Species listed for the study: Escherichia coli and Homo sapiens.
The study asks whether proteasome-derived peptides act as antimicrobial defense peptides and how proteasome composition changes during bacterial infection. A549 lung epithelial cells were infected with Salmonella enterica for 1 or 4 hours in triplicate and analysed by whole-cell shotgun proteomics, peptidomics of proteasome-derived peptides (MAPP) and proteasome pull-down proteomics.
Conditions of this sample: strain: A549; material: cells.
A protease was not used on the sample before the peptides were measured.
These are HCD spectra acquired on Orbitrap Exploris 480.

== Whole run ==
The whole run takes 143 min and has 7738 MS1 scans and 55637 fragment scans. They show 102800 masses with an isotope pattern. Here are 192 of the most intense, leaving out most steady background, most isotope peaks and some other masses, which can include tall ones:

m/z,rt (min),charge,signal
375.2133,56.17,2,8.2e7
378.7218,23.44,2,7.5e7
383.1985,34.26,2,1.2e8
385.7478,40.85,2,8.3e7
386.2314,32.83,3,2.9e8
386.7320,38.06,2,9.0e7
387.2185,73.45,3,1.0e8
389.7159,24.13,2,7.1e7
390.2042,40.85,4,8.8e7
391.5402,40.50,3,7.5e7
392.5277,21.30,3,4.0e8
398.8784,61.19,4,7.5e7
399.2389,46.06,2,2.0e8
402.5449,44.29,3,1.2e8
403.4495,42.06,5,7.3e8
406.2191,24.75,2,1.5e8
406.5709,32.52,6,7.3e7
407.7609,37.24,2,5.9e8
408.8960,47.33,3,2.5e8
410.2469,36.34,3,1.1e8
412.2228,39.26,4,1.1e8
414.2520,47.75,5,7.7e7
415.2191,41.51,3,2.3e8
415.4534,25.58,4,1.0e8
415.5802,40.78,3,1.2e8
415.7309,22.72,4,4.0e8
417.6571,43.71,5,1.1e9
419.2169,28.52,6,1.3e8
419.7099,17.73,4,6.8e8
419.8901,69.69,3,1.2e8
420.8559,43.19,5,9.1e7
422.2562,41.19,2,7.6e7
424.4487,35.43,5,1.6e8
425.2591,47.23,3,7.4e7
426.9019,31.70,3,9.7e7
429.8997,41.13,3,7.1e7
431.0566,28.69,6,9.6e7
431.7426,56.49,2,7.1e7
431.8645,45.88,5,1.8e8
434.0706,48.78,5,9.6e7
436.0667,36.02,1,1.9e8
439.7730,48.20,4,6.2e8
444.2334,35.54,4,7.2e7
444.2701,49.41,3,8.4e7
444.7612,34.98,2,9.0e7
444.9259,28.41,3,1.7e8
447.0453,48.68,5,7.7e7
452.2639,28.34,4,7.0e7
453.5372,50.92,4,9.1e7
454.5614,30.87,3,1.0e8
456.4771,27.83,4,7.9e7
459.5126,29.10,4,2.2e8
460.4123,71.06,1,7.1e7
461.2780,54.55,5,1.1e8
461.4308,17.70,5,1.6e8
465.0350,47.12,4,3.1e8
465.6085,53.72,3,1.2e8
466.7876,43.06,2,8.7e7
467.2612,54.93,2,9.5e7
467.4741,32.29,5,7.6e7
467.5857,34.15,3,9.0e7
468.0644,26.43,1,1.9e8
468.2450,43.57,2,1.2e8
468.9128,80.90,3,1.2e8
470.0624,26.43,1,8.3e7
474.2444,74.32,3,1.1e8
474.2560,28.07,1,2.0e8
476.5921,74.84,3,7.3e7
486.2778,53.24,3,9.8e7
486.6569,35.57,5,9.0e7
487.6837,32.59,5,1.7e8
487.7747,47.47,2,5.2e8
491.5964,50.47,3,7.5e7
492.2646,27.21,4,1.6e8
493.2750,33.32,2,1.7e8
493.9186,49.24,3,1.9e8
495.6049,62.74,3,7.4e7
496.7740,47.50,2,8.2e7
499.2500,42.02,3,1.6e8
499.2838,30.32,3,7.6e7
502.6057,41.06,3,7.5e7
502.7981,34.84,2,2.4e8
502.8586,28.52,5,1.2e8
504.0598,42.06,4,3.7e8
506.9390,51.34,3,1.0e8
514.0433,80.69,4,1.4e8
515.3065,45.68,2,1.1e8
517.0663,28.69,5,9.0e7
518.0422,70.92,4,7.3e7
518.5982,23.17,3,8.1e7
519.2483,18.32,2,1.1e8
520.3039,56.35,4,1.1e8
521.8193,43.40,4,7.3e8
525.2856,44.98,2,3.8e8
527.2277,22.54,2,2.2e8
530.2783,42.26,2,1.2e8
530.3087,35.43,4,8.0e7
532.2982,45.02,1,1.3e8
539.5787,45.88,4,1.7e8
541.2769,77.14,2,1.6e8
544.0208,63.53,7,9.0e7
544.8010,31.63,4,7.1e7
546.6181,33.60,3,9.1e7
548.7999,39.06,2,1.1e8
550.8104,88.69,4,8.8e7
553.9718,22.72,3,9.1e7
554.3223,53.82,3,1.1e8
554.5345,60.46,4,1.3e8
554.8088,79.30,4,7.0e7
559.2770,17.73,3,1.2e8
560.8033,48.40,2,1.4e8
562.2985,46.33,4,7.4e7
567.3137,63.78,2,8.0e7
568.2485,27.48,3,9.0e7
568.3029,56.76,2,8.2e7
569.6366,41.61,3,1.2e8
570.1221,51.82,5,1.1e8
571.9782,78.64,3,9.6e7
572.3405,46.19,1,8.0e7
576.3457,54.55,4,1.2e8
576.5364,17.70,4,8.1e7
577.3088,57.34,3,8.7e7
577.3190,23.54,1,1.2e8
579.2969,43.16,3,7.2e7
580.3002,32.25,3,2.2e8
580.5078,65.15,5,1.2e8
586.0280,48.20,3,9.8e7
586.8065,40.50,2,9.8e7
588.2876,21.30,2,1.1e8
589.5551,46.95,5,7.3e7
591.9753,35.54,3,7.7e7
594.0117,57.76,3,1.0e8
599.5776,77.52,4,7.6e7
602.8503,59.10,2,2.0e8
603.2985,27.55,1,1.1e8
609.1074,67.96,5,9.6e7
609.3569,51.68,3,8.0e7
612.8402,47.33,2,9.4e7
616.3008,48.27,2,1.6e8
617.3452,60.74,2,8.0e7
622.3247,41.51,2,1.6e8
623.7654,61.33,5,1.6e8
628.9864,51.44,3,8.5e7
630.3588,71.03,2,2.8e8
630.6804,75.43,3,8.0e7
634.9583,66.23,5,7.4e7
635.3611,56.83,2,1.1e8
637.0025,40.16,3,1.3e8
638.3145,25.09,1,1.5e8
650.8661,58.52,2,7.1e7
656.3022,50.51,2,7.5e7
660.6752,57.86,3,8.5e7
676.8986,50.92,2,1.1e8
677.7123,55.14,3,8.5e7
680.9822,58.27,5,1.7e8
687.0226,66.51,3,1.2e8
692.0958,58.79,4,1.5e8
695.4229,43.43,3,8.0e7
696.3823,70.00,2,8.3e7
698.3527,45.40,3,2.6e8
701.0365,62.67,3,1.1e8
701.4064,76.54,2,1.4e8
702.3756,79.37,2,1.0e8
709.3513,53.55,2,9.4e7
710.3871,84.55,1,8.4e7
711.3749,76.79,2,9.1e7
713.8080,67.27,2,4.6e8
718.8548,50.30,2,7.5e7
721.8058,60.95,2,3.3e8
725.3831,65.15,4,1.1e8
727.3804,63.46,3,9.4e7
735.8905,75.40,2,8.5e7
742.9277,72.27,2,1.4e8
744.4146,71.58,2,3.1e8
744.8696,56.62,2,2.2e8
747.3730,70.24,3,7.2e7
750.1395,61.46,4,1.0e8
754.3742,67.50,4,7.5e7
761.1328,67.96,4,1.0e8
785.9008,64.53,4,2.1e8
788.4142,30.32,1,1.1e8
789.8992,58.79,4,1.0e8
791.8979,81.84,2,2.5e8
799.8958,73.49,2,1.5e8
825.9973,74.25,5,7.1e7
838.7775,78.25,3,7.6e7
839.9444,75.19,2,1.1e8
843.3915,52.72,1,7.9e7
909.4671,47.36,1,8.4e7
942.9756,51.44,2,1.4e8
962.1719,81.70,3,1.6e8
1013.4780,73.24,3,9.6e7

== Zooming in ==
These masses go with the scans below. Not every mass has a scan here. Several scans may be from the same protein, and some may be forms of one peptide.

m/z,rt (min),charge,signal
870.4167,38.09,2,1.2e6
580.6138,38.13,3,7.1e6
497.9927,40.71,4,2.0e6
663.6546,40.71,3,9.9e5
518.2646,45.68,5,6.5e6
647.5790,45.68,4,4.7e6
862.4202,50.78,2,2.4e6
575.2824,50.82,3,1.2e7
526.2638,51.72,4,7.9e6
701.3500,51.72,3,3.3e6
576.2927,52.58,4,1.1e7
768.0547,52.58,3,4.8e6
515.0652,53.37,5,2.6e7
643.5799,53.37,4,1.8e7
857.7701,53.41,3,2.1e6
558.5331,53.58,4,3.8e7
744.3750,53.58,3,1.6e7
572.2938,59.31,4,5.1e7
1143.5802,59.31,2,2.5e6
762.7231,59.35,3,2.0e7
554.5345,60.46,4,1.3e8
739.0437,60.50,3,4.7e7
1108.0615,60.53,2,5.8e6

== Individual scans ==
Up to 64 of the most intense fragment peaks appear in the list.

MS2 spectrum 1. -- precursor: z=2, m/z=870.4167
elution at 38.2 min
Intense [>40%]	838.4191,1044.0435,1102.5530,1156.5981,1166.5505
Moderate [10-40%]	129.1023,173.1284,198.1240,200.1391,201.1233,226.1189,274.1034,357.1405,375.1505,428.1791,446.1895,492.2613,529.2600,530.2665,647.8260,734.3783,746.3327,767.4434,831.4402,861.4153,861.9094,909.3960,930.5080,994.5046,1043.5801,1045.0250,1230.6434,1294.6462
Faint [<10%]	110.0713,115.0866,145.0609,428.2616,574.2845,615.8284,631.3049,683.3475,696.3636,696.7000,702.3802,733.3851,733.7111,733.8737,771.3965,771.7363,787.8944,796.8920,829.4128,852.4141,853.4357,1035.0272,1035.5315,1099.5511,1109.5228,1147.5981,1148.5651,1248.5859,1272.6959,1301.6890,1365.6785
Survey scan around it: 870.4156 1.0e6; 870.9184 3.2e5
Rank 1: SGETAKGDYPLEAVRM(ox) (firm, 99%)
Protein: Pyruvate kinase PKM (PKM, P14618)
Peak labels: 838.4191 (precursor-64^2) | 1166.5505 (y10) | 1102.5530 (y10-64) | 831.4402 (y7) | 994.5046 (y8) | 428.1791 (b5-18) | 446.1895 (b5) | 746.3327 (b8) | 767.4434 (y7-64) | 930.5080 (y8-64) | 861.9094 (precursor-17^2) | 274.1034 (b3) | 1294.6462 (y11) | 647.8260 (y11^2) | 909.3960 (b9) | 375.1505 (b4) | 1230.6434 (y11-64) | 861.4153 (precursor-18^2) | 357.1405 (b4-18) | 734.3783 (y13^2+i) | 492.2613 (y4) | 1109.5228 (y9) | 683.3475 (y12^2) | 733.8737 (y13^2) | 631.3049 (b7) | 1365.6785 (y12) | 1301.6890 (y12-64) | 574.2845 (b6) | 787.8944 (b15^2) | 615.8284 (y11-64^2) | 145.0609 (b2) | 428.2616 (y4-64) | 1248.5859 (b12)

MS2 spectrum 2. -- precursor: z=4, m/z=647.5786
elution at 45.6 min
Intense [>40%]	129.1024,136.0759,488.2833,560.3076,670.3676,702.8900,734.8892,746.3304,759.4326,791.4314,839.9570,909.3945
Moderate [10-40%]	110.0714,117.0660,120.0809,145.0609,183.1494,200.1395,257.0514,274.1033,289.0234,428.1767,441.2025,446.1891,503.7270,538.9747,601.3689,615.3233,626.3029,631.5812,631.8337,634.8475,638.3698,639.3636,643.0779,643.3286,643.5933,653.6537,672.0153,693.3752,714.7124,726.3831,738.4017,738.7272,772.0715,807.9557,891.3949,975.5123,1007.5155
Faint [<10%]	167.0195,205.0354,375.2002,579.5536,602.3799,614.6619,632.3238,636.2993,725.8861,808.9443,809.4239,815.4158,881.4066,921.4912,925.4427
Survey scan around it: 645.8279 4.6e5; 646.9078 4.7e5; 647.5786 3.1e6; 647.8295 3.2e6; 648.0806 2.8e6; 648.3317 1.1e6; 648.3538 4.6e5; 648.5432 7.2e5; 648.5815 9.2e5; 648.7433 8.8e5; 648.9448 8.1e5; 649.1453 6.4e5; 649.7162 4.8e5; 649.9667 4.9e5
Relative to scan 1, the neutral mass is about 847.47 Da heavier. The peaks in common include scan 1's b2, b3, b5, b8 and b9.
Rank 1: SGETAKGDYPLEAVRM(ox)QHLIARE (firm, 99%)
Protein: Pyruvate kinase PKM (PKM, P14618)
Peak labels: 909.3945 (b9) | 734.8892 (y12^2) | 136.0759 (imm Y) | 702.8900 (y12-64^2) | 791.4314 (y13^2) | 839.9570 (y14^2) | 670.3676 (y11^2) | 759.4326 (y13-64^2) | 746.3304 (b8) | 560.3076 (y14^3) | 488.2833 (y4) | 807.9557 (y14-64^2) | 110.0714 (imm H) | 638.3698 (y11-64^2) | 601.3689 (y5) | 714.7124 (y18^3) | 145.0609 (b2) | 274.1033 (b3) | 1007.5155 (y17^2) | 631.8337 (precursor-64^4+i) | 643.3286 (precursor-17^4) | 631.5812 (precursor-64^4) | 634.8475 (y10^2) | 726.3831 (y12-17^2) | 503.7270 (b10^2) | 891.3949 (b9-18) | 772.0715 (y20^3) | 446.1891 (b5) | 200.1395 (int. AK) | 643.0779 (precursor-18^4) | 117.0660 (a2) | 428.1767 (b5-18) | 975.5123 (y17-64^2) | 672.0153 (y17^3) | 375.2002 (y3) | 614.6619 (y15^3) | 881.4066 (a9) | 925.4427 (b17^2) | 725.8861 (y12-18^2) | 921.4912 (y15^2)

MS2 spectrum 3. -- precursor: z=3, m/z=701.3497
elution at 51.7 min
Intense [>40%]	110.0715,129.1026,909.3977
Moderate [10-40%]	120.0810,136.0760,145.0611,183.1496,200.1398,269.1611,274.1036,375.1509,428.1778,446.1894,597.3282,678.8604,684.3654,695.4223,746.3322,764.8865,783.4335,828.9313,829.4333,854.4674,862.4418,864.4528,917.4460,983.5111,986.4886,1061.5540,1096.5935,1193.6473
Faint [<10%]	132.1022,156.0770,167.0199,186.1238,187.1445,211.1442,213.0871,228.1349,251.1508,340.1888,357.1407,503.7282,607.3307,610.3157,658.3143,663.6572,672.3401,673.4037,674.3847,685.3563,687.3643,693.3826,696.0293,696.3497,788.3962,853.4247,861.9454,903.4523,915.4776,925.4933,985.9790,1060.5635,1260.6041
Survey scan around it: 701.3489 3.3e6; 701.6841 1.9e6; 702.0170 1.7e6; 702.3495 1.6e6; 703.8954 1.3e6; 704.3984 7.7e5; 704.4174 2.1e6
Compared with scan 1, this peptide measures about 362.21 Da heavier. The peaks in common include scan 1's b2, b3, b4, b5, b8 and b9. Moved by the same mass, divided by the ion's charge: scan 1's y4 to 854.4674 (y7 here), y7 to 1193.6473 (y10 here), y11^2 to 828.9313 (y14^2 here), y12^2 to 864.4528 (y15^2 here).
Rank 1: SGETAKGDYPLEAVRMQHL (firm, 99%)
Protein: Pyruvate kinase PKM (PKM, P14618)
Peak labels: 110.0715 (imm H) | 909.3977 (b9) | 136.0760 (imm Y) | 917.4460 (b17^2) | 983.5111 (y8) | 854.4674 (y7) | 269.1611 (y2) | 829.4333 (y14^2+i) | 764.8865 (y13^2) | 828.9313 (y14^2) | 597.3282 (y10^2) | 274.1036 (b3) | 746.3322 (b8) | 1193.6473 (y10) | 684.3654 (y5) | 783.4335 (y6) | 428.1778 (b5-18) | 200.1398 (int. AK) | 1096.5935 (y9) | 678.8604 (y11^2) | 145.0611 (b2) | 446.1894 (b5) | 864.4528 (y15^2) | 183.1496 (int. PL-28) | 986.4886 (b18^2+i) | 375.1509 (b4) | 357.1407 (b4-18) | 853.4247 (b16^2) | 503.7282 (b10^2) | 211.1442 (int. PL) | 251.1508 (y2-18) | 340.1888 (int. PLE) | 186.1238 (int. KG) | 132.1022 (y1) | 610.3157 (y16^3) | 985.9790 (b18^2) | 672.3401 (y18^3)

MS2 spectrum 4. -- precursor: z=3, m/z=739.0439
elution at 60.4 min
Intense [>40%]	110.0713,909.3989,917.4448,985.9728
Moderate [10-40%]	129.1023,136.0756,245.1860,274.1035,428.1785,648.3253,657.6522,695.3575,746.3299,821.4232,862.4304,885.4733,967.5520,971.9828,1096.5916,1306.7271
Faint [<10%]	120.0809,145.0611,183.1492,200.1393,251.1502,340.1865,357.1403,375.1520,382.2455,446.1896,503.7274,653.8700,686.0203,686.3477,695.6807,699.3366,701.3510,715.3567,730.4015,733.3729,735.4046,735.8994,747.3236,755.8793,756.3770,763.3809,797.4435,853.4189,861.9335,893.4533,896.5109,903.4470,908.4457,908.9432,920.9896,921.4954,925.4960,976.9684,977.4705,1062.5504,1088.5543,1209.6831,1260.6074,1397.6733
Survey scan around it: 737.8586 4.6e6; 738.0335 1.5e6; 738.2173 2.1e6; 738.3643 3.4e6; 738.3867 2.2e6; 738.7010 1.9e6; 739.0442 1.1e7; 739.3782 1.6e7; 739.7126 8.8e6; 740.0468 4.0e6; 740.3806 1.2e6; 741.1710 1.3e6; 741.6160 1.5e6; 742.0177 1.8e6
Against scan 3, the neutral mass is about 113.08 Da heavier. Shared peaks include that scan's b4, b5, b8, b9, b10^2, b16^2, b17^2 and b18^2. Shifted by that mass: scan 3's y1 to 245.1860 (y2 here), y2 to 382.2455 (y3 here), y5 to 797.4435 (y6 here), y6 to 896.5109 (y7 here), y7 to 967.5520 (y8 here).
Rank 1: SGETAKGDYPLEAVRMQHLI (firm, 99%)
Protein: Pyruvate kinase PKM (PKM, P14618)
Peak labels: 110.0713 (imm H) | 917.4448 (b17^2) | 985.9728 (b18^2) | 909.3989 (b9) | 1096.5916 (y9) | 245.1860 (y2) | 885.4733 (y15^2) | 274.1035 (b3) | 967.5520 (y8) | 746.3299 (b8) | 136.0756 (imm Y) | 821.4232 (y14^2) | 428.1785 (b5-18) | 1306.7271 (y11) | 446.1896 (b5) | 908.9432 (b17-17^2) | 375.1520 (b4) | 145.0611 (b2) | 357.1403 (b4-18) | 382.2455 (y3) | 853.4189 (b16^2) | 921.4954 (y16^2+i) | 977.4705 (b18-17^2) | 503.7274 (b10^2) | 251.1502 (int. HL) | 653.8700 (y11^2) | 896.5109 (y7) | 908.4457 (b17-18^2) | 1209.6831 (y10) | 200.1393 (int. AK) | 735.8994 (y12^2+i) | 735.4046 (y12^2) | 797.4435 (y6) | 920.9896 (y16^2) | 976.9684 (b18-18^2) | 733.3729 (precursor-17^3) | 340.1865 (int. PLE)

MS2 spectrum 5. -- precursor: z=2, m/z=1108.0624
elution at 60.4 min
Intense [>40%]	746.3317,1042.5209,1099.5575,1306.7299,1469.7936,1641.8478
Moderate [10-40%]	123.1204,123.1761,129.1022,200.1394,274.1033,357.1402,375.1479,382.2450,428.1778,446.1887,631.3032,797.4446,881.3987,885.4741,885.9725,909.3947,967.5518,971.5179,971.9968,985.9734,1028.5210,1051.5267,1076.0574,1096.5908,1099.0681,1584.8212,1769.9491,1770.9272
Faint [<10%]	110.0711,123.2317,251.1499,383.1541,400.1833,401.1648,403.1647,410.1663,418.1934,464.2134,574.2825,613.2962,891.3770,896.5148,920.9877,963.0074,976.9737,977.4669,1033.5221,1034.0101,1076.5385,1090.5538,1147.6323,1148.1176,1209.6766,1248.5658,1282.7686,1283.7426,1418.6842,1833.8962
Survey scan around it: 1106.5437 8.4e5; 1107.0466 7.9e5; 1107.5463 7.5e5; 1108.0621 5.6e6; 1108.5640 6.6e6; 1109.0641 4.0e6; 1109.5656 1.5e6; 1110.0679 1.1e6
The same neutral mass as scan 4, at another charge and at about the same time. Recurring here: that scan's y6, y7, y8, y9, y10, y11, y15^2 and y16^2.
Rank 1: SGETAKGDYPLEAVRMQHLI (firm, 99%)
Protein: Pyruvate kinase PKM (PKM, P14618)
Peak labels: 1306.7299 (y11) | 1641.8478 (y14) | 1469.7936 (y12) | 746.3317 (b8) | 1042.5209 (b19^2) | 1099.5575 (precursor-17^2) | 909.3947 (b9) | 985.9734 (b18^2) | 428.1778 (b5-18) | 446.1887 (b5) | 967.5518 (y8) | 885.9725 (y15^2+i) | 885.4741 (y15^2) | 797.4446 (y6) | 382.2450 (y3) | 274.1033 (b3) | 200.1394 (int. AK) | 1584.8212 (y13) | 375.1479 (b4) | 1096.5908 (y9) | 971.5179 (y17^2) | 1769.9491 (y15) | 357.1402 (b4-18) | 881.3987 (a9) | 631.3032 (b7) | 920.9877 (y16^2) | 1833.8962 (b17) | 896.5148 (y7) | 1248.5658 (b12) | 574.2825 (b6) | 251.1499 (int. HL) | 977.4669 (b18-17^2) | 1209.6766 (y10) | 613.2962 (b7-18) | 418.1934 (a5) | 1034.0101 (b19-17^2) | 464.2134 (int. KGDY) | 110.0711 (imm H) | 1418.6842 (b14) | 891.3770 (b9-18) | 963.0074 (y17-17^2) | 976.9737 (b18-18^2)

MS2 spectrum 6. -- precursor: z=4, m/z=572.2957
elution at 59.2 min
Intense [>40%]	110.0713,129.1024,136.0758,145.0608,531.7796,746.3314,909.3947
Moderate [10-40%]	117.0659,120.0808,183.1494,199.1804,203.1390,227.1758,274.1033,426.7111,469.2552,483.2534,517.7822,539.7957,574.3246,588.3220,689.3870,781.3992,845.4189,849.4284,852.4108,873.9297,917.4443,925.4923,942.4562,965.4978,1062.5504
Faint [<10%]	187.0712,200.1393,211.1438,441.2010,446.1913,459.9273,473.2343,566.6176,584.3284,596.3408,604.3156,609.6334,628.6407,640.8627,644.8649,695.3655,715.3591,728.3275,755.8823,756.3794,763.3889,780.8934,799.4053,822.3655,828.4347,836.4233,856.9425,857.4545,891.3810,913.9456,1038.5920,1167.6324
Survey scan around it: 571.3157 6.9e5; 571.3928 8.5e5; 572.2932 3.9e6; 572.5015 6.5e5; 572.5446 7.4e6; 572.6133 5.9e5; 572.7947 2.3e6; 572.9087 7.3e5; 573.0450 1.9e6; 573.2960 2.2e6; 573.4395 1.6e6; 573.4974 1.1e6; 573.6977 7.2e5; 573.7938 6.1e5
Compared with scan 5, this peptide measures about 71.04 Da heavier. Shared peaks include that scan's b3, b5, b8 and b9. Moved by the same mass: that scan's y8 to 1038.5920 (y9 here), y9 to 1167.6324 (y10 here).
Rank 1: SGETAKGDYPLEAVRMQHLIA (firm, 99%)
Protein: Pyruvate kinase PKM (PKM, P14618)
Peak labels: 110.0713 (imm H) | 136.0758 (imm Y) | 746.3314 (b8) | 909.3947 (b9) | 145.0608 (b2) | 117.0659 (a2) | 203.1390 (y2) | 689.3870 (y12^2) | 917.4443 (b17^2) | 1062.5504 (y19-18^2) | 274.1033 (b3) | 183.1494 (int. PL-28) | 199.1804 (int. LI-28) | 227.1758 (int. LI) | 828.4347 (y14^2) | 187.0712 (int. GE) | 640.8627 (y11^2) | 891.3810 (b9-18) | 459.9273 (y12^3) | 200.1393 (int. AK) | 728.3275 (b8-18) | 211.1438 (int. PL) | 1167.6324 (y10) | 446.1913 (b5) | 856.9425 (y15^2) | 1038.5920 (y9)

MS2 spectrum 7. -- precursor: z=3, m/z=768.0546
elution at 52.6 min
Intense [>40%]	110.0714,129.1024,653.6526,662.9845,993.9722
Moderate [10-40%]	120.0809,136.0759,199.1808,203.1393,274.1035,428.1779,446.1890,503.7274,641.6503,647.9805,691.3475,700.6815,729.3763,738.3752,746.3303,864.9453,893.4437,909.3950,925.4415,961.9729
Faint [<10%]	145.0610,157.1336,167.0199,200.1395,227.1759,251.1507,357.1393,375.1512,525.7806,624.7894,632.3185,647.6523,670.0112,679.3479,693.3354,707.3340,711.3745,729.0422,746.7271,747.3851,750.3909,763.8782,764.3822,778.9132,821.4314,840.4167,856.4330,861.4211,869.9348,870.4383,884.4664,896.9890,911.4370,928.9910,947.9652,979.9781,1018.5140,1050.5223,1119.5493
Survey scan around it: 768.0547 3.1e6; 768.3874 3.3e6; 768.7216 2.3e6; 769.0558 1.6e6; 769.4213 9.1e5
Against scan 6, the neutral mass is about 15.99 Da heavier. Shared peaks include scan 6's b2, b3, b5, b8, b9 and y2. Shifted by that mass, divided by the ion's charge: scan 6's b17^2 to 925.4415, y15^2 to 864.9453.
Rank 1: SGETAKGDYPLEAVRM(ox)QHLIA (firm, 99%)
Protein: Pyruvate kinase PKM (PKM, P14618)
Peak labels: 110.0714 (imm H) | 993.9722 (b18^2) | 925.4415 (b17^2) | 909.3950 (b9) | 136.0759 (imm Y) | 274.1035 (b3) | 428.1779 (b5-18) | 746.3303 (b8) | 864.9453 (y15^2) | 203.1393 (y2) | 446.1890 (b5) | 503.7274 (b10^2) | 145.0610 (b2) | 375.1512 (b4) | 928.9910 (y16^2) | 746.7271 (precursor-64^3) | 861.4211 (b16^2) | 1050.5223 (b19^2) | 357.1393 (b4-18) | 896.9890 (y16-64^2) | 778.9132 (y13^2) | 856.4330 (y15-17^2) | 624.7894 (b12^2)

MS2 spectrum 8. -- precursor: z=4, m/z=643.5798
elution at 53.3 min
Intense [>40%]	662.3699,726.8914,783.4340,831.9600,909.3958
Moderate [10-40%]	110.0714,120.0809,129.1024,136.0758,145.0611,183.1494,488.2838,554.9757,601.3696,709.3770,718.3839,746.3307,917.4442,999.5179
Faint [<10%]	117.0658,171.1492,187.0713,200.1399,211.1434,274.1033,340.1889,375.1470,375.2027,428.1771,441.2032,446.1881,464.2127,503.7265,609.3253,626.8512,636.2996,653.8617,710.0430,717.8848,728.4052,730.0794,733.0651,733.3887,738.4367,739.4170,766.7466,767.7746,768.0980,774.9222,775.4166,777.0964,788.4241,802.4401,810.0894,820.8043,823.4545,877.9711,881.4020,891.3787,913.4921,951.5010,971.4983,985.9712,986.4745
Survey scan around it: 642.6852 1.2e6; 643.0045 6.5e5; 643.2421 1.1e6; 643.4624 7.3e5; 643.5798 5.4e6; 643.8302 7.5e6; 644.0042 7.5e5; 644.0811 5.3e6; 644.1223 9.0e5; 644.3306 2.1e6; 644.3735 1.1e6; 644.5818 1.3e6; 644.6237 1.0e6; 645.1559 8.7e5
Compared with scan 2, this peptide measures about 16.00 Da lighter. Recurring here: that scan's b3, b5, b8, b9, b10^2, y3, y4 and y5. Shifted by that mass, divided by the ion's charge: that scan's b17^2 to 917.4442, y10^2 to 626.8512, y11^2 to 662.3699, y12^2 to 726.8914, y13^2 to 783.4340.
Rank 1: SGETAKGDYPLEAVRMQHLIARE (firm, 99%)
Protein: Pyruvate kinase PKM (PKM, P14618)
Peak labels: 726.8914 (y12^2) | 909.3958 (b9) | 783.4340 (y13^2) | 831.9600 (y14^2) | 662.3699 (y11^2) | 136.0758 (imm Y) | 488.2838 (y4) | 746.3307 (b8) | 110.0714 (imm H) | 554.9757 (y14^3) | 999.5179 (y17^2) | 601.3696 (y5) | 917.4442 (b17^2) | 183.1494 (int. PL-28) | 709.3770 (y18^3) | 145.0611 (b2) | 718.3839 (y12-17^2) | 913.4921 (y15^2) | 626.8512 (y10^2) | 274.1033 (b3) | 717.8848 (y12-18^2) | 986.4745 (b18^2+i) | 881.4020 (a9) | 375.2027 (y3) | 446.1881 (b5) | 891.3787 (b9-18) | 766.7466 (y20^3) | 503.7265 (b10^2) | 985.9712 (b18^2) | 117.0658 (a2) | 428.1771 (b5-18) | 464.2127 (int. KGDY) | 823.4545 (y14-17^2) | 211.1434 (int. PL) | 200.1399 (int. AK) | 653.8617 (y11-17^2) | 340.1889 (int. PLE) | 609.3253 (y15^3) | 187.0713 (int. GE) | 774.9222 (y13-17^2) | 375.1470 (b4)

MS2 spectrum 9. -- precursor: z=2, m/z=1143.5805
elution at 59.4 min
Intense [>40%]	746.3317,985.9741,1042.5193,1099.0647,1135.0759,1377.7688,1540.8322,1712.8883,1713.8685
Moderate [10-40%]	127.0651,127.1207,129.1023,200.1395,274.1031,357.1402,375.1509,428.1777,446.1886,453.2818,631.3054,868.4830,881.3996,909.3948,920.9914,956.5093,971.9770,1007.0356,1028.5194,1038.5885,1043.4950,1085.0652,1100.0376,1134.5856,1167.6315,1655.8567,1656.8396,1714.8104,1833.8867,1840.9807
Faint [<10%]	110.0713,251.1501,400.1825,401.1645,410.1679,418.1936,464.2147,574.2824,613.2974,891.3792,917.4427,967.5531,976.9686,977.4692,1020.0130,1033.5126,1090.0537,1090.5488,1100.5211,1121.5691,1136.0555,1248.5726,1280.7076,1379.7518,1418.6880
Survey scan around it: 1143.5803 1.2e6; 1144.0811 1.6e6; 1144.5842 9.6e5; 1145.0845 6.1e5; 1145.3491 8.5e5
The same neutral mass as scan 6, in a different charge state and at about the same time. The peaks in common include that scan's b3, b5, b8, b9, b17^2, y9 and y10.
Rank 1: SGETAKGDYPLEAVRMQHLIA (firm, 99%)
Protein: Pyruvate kinase PKM (PKM, P14618)
Peak labels: 1377.7688 (y12) | 1042.5193 (b19^2) | 1099.0647 (b20^2) | 1712.8883 (y15) | 746.3317 (b8) | 1540.8322 (y13) | 1135.0759 (precursor-17^2) | 985.9741 (b18^2) | 909.3948 (b9) | 428.1777 (b5-18) | 446.1886 (b5) | 1134.5856 (precursor-18^2) | 1038.5885 (y9) | 920.9914 (y16^2) | 868.4830 (y7) | 274.1031 (b3) | 200.1395 (int. AK) | 1655.8567 (y14) | 375.1509 (b4) | 453.2818 (y4) | 631.3054 (b7) | 357.1402 (b4-18) | 1007.0356 (y18^2) | 1167.6315 (y10) | 881.3996 (a9) | 956.5093 (y17^2) | 1840.9807 (y16) | 1833.8867 (b17) | 1090.5488 (b20-17^2) | 967.5531 (y8) | 251.1501 (int. HL) | 977.4692 (b18-17^2) | 1033.5126 (b19-18^2) | 1248.5726 (b12) | 574.2824 (b6) | 1280.7076 (y11) | 891.3792 (b9-18) | 110.0713 (imm H) | 1090.0537 (b20-18^2) | 418.1936 (a5) | 613.2974 (b7-18) | 1418.6880 (b14) | 464.2147 (int. KGDY) | 976.9686 (b18-18^2) | 917.4427 (b17^2)

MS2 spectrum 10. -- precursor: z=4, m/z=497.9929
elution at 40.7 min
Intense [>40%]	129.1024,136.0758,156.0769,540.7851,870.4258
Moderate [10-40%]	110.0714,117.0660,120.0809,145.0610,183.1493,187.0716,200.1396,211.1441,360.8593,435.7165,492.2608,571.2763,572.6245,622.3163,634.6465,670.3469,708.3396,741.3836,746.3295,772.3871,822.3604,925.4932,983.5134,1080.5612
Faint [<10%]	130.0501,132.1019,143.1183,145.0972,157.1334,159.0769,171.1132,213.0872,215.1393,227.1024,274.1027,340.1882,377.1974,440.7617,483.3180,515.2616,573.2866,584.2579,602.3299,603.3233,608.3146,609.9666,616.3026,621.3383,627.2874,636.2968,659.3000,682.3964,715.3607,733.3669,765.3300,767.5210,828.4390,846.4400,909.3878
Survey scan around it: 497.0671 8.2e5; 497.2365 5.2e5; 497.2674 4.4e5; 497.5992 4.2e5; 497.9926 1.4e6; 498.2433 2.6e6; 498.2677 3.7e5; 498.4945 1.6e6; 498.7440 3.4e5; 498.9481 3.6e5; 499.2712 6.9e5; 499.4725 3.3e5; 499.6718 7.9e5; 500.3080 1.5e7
Relative to scan 3, this peptide measures about 113.08 Da lighter. The peaks in common include scan 3's b2, b3, b8 and b9. Moved by the same mass: that scan's y2 to 156.0769 (y1 here), y5 to 571.2763 (y4 here), y6 to 670.3469 (y5 here), y7 to 741.3836 (y6 here), y8 to 870.4258 (y7 here).
Rank 1: SGETAKGDYPLEAVRMQH (firm, 99%)
Protein: Pyruvate kinase PKM (PKM, P14618)
Peak labels: 136.0758 (imm Y) | 870.4258 (y7) | 156.0769 (y1) | 540.7851 (y9^2) | 110.0714 (imm H) | 741.3836 (y6) | 145.0610 (b2) | 117.0660 (a2) | 746.3295 (b8) | 183.1493 (int. PL-28) | 983.5134 (y8) | 708.3396 (y12^2) | 360.8593 (y9^3) | 492.2608 (y8^2) | 200.1396 (int. AK) | 1080.5612 (y9) | 670.3469 (y5) | 772.3871 (y13^2) | 211.1441 (int. PL) | 187.0716 (int. GE) | 634.6465 (y17^3) | 435.7165 (y7^2) | 571.2763 (y4) | 622.3163 (y10^2) | 572.6245 (y15^3) | 515.2616 (y13^3) | 909.3878 (b9) | 274.1027 (b3) | 143.1183 (int. AV-28) | 340.1882 (int. PLE) | 159.0769 (int. GE-28) | 171.1132 (int. AV)

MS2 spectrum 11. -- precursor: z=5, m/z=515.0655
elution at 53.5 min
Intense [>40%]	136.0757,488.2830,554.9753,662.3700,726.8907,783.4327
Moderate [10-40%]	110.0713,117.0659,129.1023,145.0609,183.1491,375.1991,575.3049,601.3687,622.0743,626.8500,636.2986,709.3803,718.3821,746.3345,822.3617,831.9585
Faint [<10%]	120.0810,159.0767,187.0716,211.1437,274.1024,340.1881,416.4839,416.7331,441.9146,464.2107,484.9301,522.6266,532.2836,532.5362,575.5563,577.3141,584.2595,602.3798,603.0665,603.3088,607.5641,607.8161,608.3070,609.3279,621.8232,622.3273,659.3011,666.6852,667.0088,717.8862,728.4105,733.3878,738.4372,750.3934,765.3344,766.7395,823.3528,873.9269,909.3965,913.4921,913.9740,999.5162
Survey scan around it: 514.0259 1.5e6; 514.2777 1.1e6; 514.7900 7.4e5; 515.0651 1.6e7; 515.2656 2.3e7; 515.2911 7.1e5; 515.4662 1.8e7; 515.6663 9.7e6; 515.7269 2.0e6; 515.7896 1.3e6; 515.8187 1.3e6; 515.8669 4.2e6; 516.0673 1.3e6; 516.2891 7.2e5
The same neutral mass as scan 8, in a different charge state and at about the same time. The peaks in common include scan 8's y13^2, y14^2, y14^3, y15^2, y15^3, y17^2, y18^3 and y20^3.
Rank 1: SGETAKGDYPLEAVRMQHLIARE (firm, 99%)
Protein: Pyruvate kinase PKM (PKM, P14618)
Peak labels: 726.8907 (y12^2) | 662.3700 (y11^2) | 783.4327 (y13^2) | 136.0757 (imm Y) | 488.2830 (y4) | 554.9753 (y14^3) | 831.9585 (y14^2) | 145.0609 (b2) | 110.0713 (imm H) | 117.0659 (a2) | 601.3687 (y5) | 746.3345 (b8) | 183.1491 (int. PL-28) | 709.3803 (y18^3) | 375.1991 (y3) | 718.3821 (y12-17^2) | 626.8500 (y10^2) | 187.0716 (int. GE) | 717.8862 (y12-18^2) | 609.3279 (y15^3) | 522.6266 (y13^3) | 159.0767 (int. GE-28) | 999.5162 (y17^2) | 909.3965 (b9) | 274.1024 (b3) | 211.1437 (int. PL) | 441.9146 (y11^3) | 464.2107 (int. KGDY) | 913.4921 (y15^2) | 484.9301 (y12^3) | 666.6852 (y17^3) | 766.7395 (y20^3) | 577.3141 (y9^2) | 340.1881 (int. PLE)

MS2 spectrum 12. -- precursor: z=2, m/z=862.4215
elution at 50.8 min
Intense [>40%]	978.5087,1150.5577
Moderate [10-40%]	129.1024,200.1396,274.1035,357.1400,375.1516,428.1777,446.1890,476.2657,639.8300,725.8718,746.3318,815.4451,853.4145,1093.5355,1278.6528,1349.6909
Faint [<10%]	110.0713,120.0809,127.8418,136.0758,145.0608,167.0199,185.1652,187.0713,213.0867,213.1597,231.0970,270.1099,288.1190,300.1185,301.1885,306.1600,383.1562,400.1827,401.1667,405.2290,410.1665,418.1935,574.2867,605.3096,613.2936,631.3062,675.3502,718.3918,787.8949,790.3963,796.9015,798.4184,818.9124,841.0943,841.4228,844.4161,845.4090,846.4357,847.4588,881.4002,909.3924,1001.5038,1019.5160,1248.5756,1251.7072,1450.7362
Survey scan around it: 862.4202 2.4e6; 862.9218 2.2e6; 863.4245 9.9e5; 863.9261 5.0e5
Against scan 1, the neutral mass is about 15.99 Da lighter. Recurring here: scan 1's b4, b5, b6, b7, b8, b9, b12 and b15^2. Shifted by that mass: that scan's y4 to 476.2657, y7 to 815.4451, y8 to 978.5087, y9 to 1093.5355, y10 to 1150.5577.
Rank 1: SGETAKGDYPLEAVRM (firm, 99%)
Protein: Pyruvate kinase PKM (PKM, P14618)
Peak labels: 1150.5577 (y10) | 978.5087 (y8) | 815.4451 (y7) | 1278.6528 (y11) | 428.1777 (b5-18) | 639.8300 (y11^2) | 746.3318 (b8) | 853.4145 (precursor-18^2) | 1093.5355 (y9) | 446.1890 (b5) | 1349.6909 (y12) | 274.1035 (b3) | 476.2657 (y4) | 200.1396 (int. AK) | 725.8718 (y13^2) | 375.1516 (b4) | 357.1400 (b4-18) | 909.3924 (b9) | 675.3502 (y12^2) | 631.3062 (b7) | 306.1600 (y2) | 787.8949 (b15^2) | 605.3096 (y5) | 136.0758 (imm Y) | 145.0608 (b2) | 790.3963 (y14^2) | 418.1935 (a5) | 574.2867 (b6) | 1450.7362 (y13) | 1248.5756 (b12) | 405.2290 (y3) | 231.0970 (int. ET) | 213.0867 (int. ET-18) | 718.3918 (y6) | 818.9124 (y15^2) | 301.1885 (int. TAK) | 270.1099 (int. GET-18) | 881.4002 (a9) | 288.1190 (int. GET) | 613.2936 (b7-18) | 187.0713 (int. GE) | 798.4184 (y7-17)

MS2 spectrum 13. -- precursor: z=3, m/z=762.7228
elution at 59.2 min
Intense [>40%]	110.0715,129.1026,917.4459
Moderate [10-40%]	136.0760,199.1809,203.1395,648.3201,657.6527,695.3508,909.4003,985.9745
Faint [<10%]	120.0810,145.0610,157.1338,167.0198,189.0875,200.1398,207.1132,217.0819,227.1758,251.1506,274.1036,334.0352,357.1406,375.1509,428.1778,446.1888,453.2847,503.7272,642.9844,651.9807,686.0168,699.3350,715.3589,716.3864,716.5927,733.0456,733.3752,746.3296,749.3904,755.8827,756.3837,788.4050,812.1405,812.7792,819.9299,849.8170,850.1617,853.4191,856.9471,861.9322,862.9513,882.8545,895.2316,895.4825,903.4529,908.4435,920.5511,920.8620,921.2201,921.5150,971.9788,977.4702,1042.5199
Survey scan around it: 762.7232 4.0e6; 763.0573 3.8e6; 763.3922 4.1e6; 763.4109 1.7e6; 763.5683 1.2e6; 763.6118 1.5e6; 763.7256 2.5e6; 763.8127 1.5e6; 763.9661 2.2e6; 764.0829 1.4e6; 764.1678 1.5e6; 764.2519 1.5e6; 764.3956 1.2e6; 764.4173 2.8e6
The same neutral mass as scan 9, in a different charge state and at about the same time. Shared peaks include that scan's b4, b5, b8, b9, b17^2, b18^2, b19^2 and y4.
Rank 1: SGETAKGDYPLEAVRMQHLIA (firm, 99%)
Protein: Pyruvate kinase PKM (PKM, P14618)
Peak labels: 110.0715 (imm H) | 917.4459 (b17^2) | 985.9745 (b18^2) | 909.4003 (b9) | 695.3508 (y6-17) | 203.1395 (y2) | 136.0760 (imm Y) | 199.1809 (int. LI-28) | 274.1036 (b3) | 746.3296 (b8) | 428.1778 (b5-18) | 446.1888 (b5) | 227.1758 (int. LI) | 503.7272 (b10^2) | 1042.5199 (b19^2) | 200.1398 (int. AK) | 375.1509 (b4) | 145.0610 (b2) | 357.1406 (b4-18) | 853.4191 (b16^2) | 251.1506 (int. HL) | 908.4435 (b17-18^2) | 977.4702 (b18-17^2) | 856.9471 (y15^2) | 453.2847 (y4) | 819.9299 (y14-17^2)

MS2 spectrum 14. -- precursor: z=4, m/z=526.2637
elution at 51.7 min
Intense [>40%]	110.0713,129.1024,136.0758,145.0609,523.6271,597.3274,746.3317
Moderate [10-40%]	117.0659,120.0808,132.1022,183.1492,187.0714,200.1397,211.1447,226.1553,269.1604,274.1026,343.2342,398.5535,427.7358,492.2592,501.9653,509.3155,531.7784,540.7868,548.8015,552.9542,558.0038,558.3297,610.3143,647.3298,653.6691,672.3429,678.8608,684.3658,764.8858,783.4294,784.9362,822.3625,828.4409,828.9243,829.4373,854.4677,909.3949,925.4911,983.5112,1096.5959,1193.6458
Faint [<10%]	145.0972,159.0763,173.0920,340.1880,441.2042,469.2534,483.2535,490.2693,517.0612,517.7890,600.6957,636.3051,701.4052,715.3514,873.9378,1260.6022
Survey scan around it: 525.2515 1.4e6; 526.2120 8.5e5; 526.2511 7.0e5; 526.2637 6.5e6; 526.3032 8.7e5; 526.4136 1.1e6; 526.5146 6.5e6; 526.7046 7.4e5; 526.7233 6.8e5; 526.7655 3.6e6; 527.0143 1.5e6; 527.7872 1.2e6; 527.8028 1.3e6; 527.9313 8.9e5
The same neutral mass as scan 3, in a different charge state and at about the same time. Recurring here: that scan's y9, y10, y10^2, y11^2, y13^2, y14^2, y16^3 and y18^3.
Rank 1: SGETAKGDYPLEAVRMQHL (firm, 99%)
Protein: Pyruvate kinase PKM (PKM, P14618)
Peak labels: 136.0758 (imm Y) | 110.0713 (imm H) | 597.3274 (y10^2) | 145.0609 (b2) | 746.3317 (b8) | 983.5112 (y8) | 117.0659 (a2) | 764.8858 (y13^2) | 548.8015 (y9^2) | 492.2592 (y8^2) | 854.4677 (y7) | 269.1604 (y2) | 183.1492 (int. PL-28) | 398.5535 (y10^3) | 909.3949 (b9) | 552.9542 (y14^3) | 610.3143 (y16^3) | 1096.5959 (y9) | 187.0714 (int. GE) | 678.8608 (y11^2) | 672.3429 (y18^3) | 783.4294 (y6) | 1193.6458 (y10) | 828.9243 (y14^2) | 274.1026 (b3) | 211.1447 (int. PL) | 200.1397 (int. AK) | 427.7358 (y7^2) | 132.1022 (y1) | 684.3658 (y5) | 483.2535 (y8-18^2) | 159.0763 (int. GE-28) | 340.1880 (int. PLE) | 145.0972 (int. TA-28) | 173.0920 (int. TA)

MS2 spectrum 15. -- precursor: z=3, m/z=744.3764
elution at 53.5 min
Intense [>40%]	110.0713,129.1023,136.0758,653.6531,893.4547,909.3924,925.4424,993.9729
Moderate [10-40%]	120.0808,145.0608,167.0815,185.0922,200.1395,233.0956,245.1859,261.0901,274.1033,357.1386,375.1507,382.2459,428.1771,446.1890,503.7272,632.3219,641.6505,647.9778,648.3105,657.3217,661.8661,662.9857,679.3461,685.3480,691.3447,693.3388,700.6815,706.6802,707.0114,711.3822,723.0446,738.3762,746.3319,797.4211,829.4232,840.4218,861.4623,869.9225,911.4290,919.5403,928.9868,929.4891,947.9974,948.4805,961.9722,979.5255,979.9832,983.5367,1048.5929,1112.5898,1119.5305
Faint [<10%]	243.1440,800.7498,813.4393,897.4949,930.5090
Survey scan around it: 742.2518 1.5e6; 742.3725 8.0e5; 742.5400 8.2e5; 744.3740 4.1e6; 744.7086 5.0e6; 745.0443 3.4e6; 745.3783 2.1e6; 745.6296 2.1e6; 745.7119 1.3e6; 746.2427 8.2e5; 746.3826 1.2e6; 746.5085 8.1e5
Against scan 5, the neutral mass is about 16.00 Da heavier. The peaks in common include scan 5's b3, b4, b5, b8, b9 and y3. Shifted by that mass, divided by the ion's charge: scan 5's b18^2 to 993.9729, y6 to 813.4393, y8 to 983.5367, y9 to 1112.5898, y16^2 to 928.9868.
Rank 1: SGETAKGDYPLEAVRM(ox)QHLI (firm, 99%)
Protein: Pyruvate kinase PKM (PKM, P14618)
Peak labels: 110.0713 (imm H) | 909.3924 (b9) | 136.0758 (imm Y) | 925.4424 (b17^2) | 993.9729 (b18^2) | 723.0446 (precursor-64^3) | 829.4232 (y14^2) | 746.3319 (b8) | 274.1033 (b3) | 245.1859 (y2) | 929.4891 (y16^2+i) | 428.1771 (b5-18) | 446.1890 (b5) | 145.0608 (b2) | 797.4211 (y14-64^2) | 503.7272 (b10^2) | 375.1507 (b4) | 200.1395 (int. AK) | 738.3762 (precursor-18^3) | 357.1386 (b4-18) | 661.8661 (y11^2) | 983.5367 (y8) | 1112.5898 (y9) | 382.2459 (y3) | 928.9868 (y16^2) | 1119.5305 (b11) | 1048.5929 (y9-64) | 813.4393 (y6)

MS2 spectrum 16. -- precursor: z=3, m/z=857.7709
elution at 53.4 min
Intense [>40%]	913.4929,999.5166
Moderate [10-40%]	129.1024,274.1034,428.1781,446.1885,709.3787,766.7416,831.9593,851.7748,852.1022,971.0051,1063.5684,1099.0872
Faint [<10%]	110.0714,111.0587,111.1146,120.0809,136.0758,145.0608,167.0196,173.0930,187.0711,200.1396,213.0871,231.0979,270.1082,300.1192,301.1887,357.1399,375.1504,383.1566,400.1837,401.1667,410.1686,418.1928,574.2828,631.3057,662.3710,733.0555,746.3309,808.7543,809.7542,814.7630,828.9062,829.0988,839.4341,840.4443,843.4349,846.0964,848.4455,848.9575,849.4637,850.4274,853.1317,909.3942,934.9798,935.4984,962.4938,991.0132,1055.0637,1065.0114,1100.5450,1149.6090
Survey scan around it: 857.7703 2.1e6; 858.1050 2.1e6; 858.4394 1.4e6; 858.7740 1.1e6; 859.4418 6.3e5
The same neutral mass as scan 11, at another charge and at about the same time. Shared peaks include scan 11's b3, b8, b9, y11^2, y14^2, y15^2, y17^2 and y20^3.
Rank 1: SGETAKGDYPLEAVRMQHLIARE (good, 90%)
Protein: Pyruvate kinase PKM (PKM, P14618)
Peak labels: 999.5166 (y17^2) | 913.4929 (y15^2) | 1063.5684 (y18^2) | 852.1022 (precursor-17^3) | 831.9593 (y14^2) | 1099.0872 (y19^2) | 851.7748 (precursor-18^3) | 428.1781 (b5-18) | 274.1034 (b3) | 766.7416 (y20^3) | 446.1885 (b5) | 971.0051 (y16^2) | 375.1504 (b4) | 662.3710 (y11^2) | 746.3309 (b8) | 200.1396 (int. AK) | 357.1399 (b4-18) | 1149.6090 (y20^2) | 136.0758 (imm Y) | 110.0714 (imm H) | 145.0608 (b2) | 809.7542 (y21^3) | 991.0132 (y17-17^2) | 849.4637 (y7-17) | 631.3057 (b7) | 909.3942 (b9) | 231.0979 (int. ET) | 213.0871 (int. ET-18) | 418.1928 (a5) | 574.2828 (b6) | 173.0930 (int. TA) | 187.0711 (int. GE) | 962.4938 (y16-17^2) | 301.1887 (y5^2)

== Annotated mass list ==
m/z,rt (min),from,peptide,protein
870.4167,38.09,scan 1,SGETAKGDYPLEAVRM(ox),PKM
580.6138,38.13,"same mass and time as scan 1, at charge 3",SGETAKGDYPLEAVRM(ox),PKM
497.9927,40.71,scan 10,SGETAKGDYPLEAVRMQH,PKM
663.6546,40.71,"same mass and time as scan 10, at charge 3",SGETAKGDYPLEAVRMQH,PKM
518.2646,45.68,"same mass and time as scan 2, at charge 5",SGETAKGDYPLEAVRM(ox)QHLIARE,PKM
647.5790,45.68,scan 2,SGETAKGDYPLEAVRM(ox)QHLIARE,PKM
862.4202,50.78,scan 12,SGETAKGDYPLEAVRM,PKM
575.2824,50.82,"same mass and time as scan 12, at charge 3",SGETAKGDYPLEAVRM,PKM
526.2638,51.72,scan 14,SGETAKGDYPLEAVRMQHL,PKM
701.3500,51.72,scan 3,SGETAKGDYPLEAVRMQHL,PKM
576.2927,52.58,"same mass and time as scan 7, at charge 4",SGETAKGDYPLEAVRM(ox)QHLIA,PKM
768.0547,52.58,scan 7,SGETAKGDYPLEAVRM(ox)QHLIA,PKM
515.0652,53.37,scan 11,SGETAKGDYPLEAVRMQHLIARE,PKM
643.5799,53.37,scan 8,SGETAKGDYPLEAVRMQHLIARE,PKM
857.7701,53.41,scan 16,SGETAKGDYPLEAVRMQHLIARE,PKM
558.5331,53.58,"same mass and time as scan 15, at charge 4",SGETAKGDYPLEAVRM(ox)QHLI,PKM
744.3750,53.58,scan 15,SGETAKGDYPLEAVRM(ox)QHLI,PKM
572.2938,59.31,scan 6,SGETAKGDYPLEAVRMQHLIA,PKM
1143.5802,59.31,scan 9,SGETAKGDYPLEAVRMQHLIA,PKM
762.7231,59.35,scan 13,SGETAKGDYPLEAVRMQHLIA,PKM
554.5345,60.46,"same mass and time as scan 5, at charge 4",SGETAKGDYPLEAVRMQHLI,PKM
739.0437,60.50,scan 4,SGETAKGDYPLEAVRMQHLI,PKM
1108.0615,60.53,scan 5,SGETAKGDYPLEAVRMQHLI,PKM

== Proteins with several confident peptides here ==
- Scans 1, 2, 3, 4, 5, 6, 7, 8, 9, 10, 11, 12, 13, 14, 15 and 16: 6 peptides of Pyruvate kinase PKM (PKM, P14618). These scans cover residues 362-384 of its 531 residues.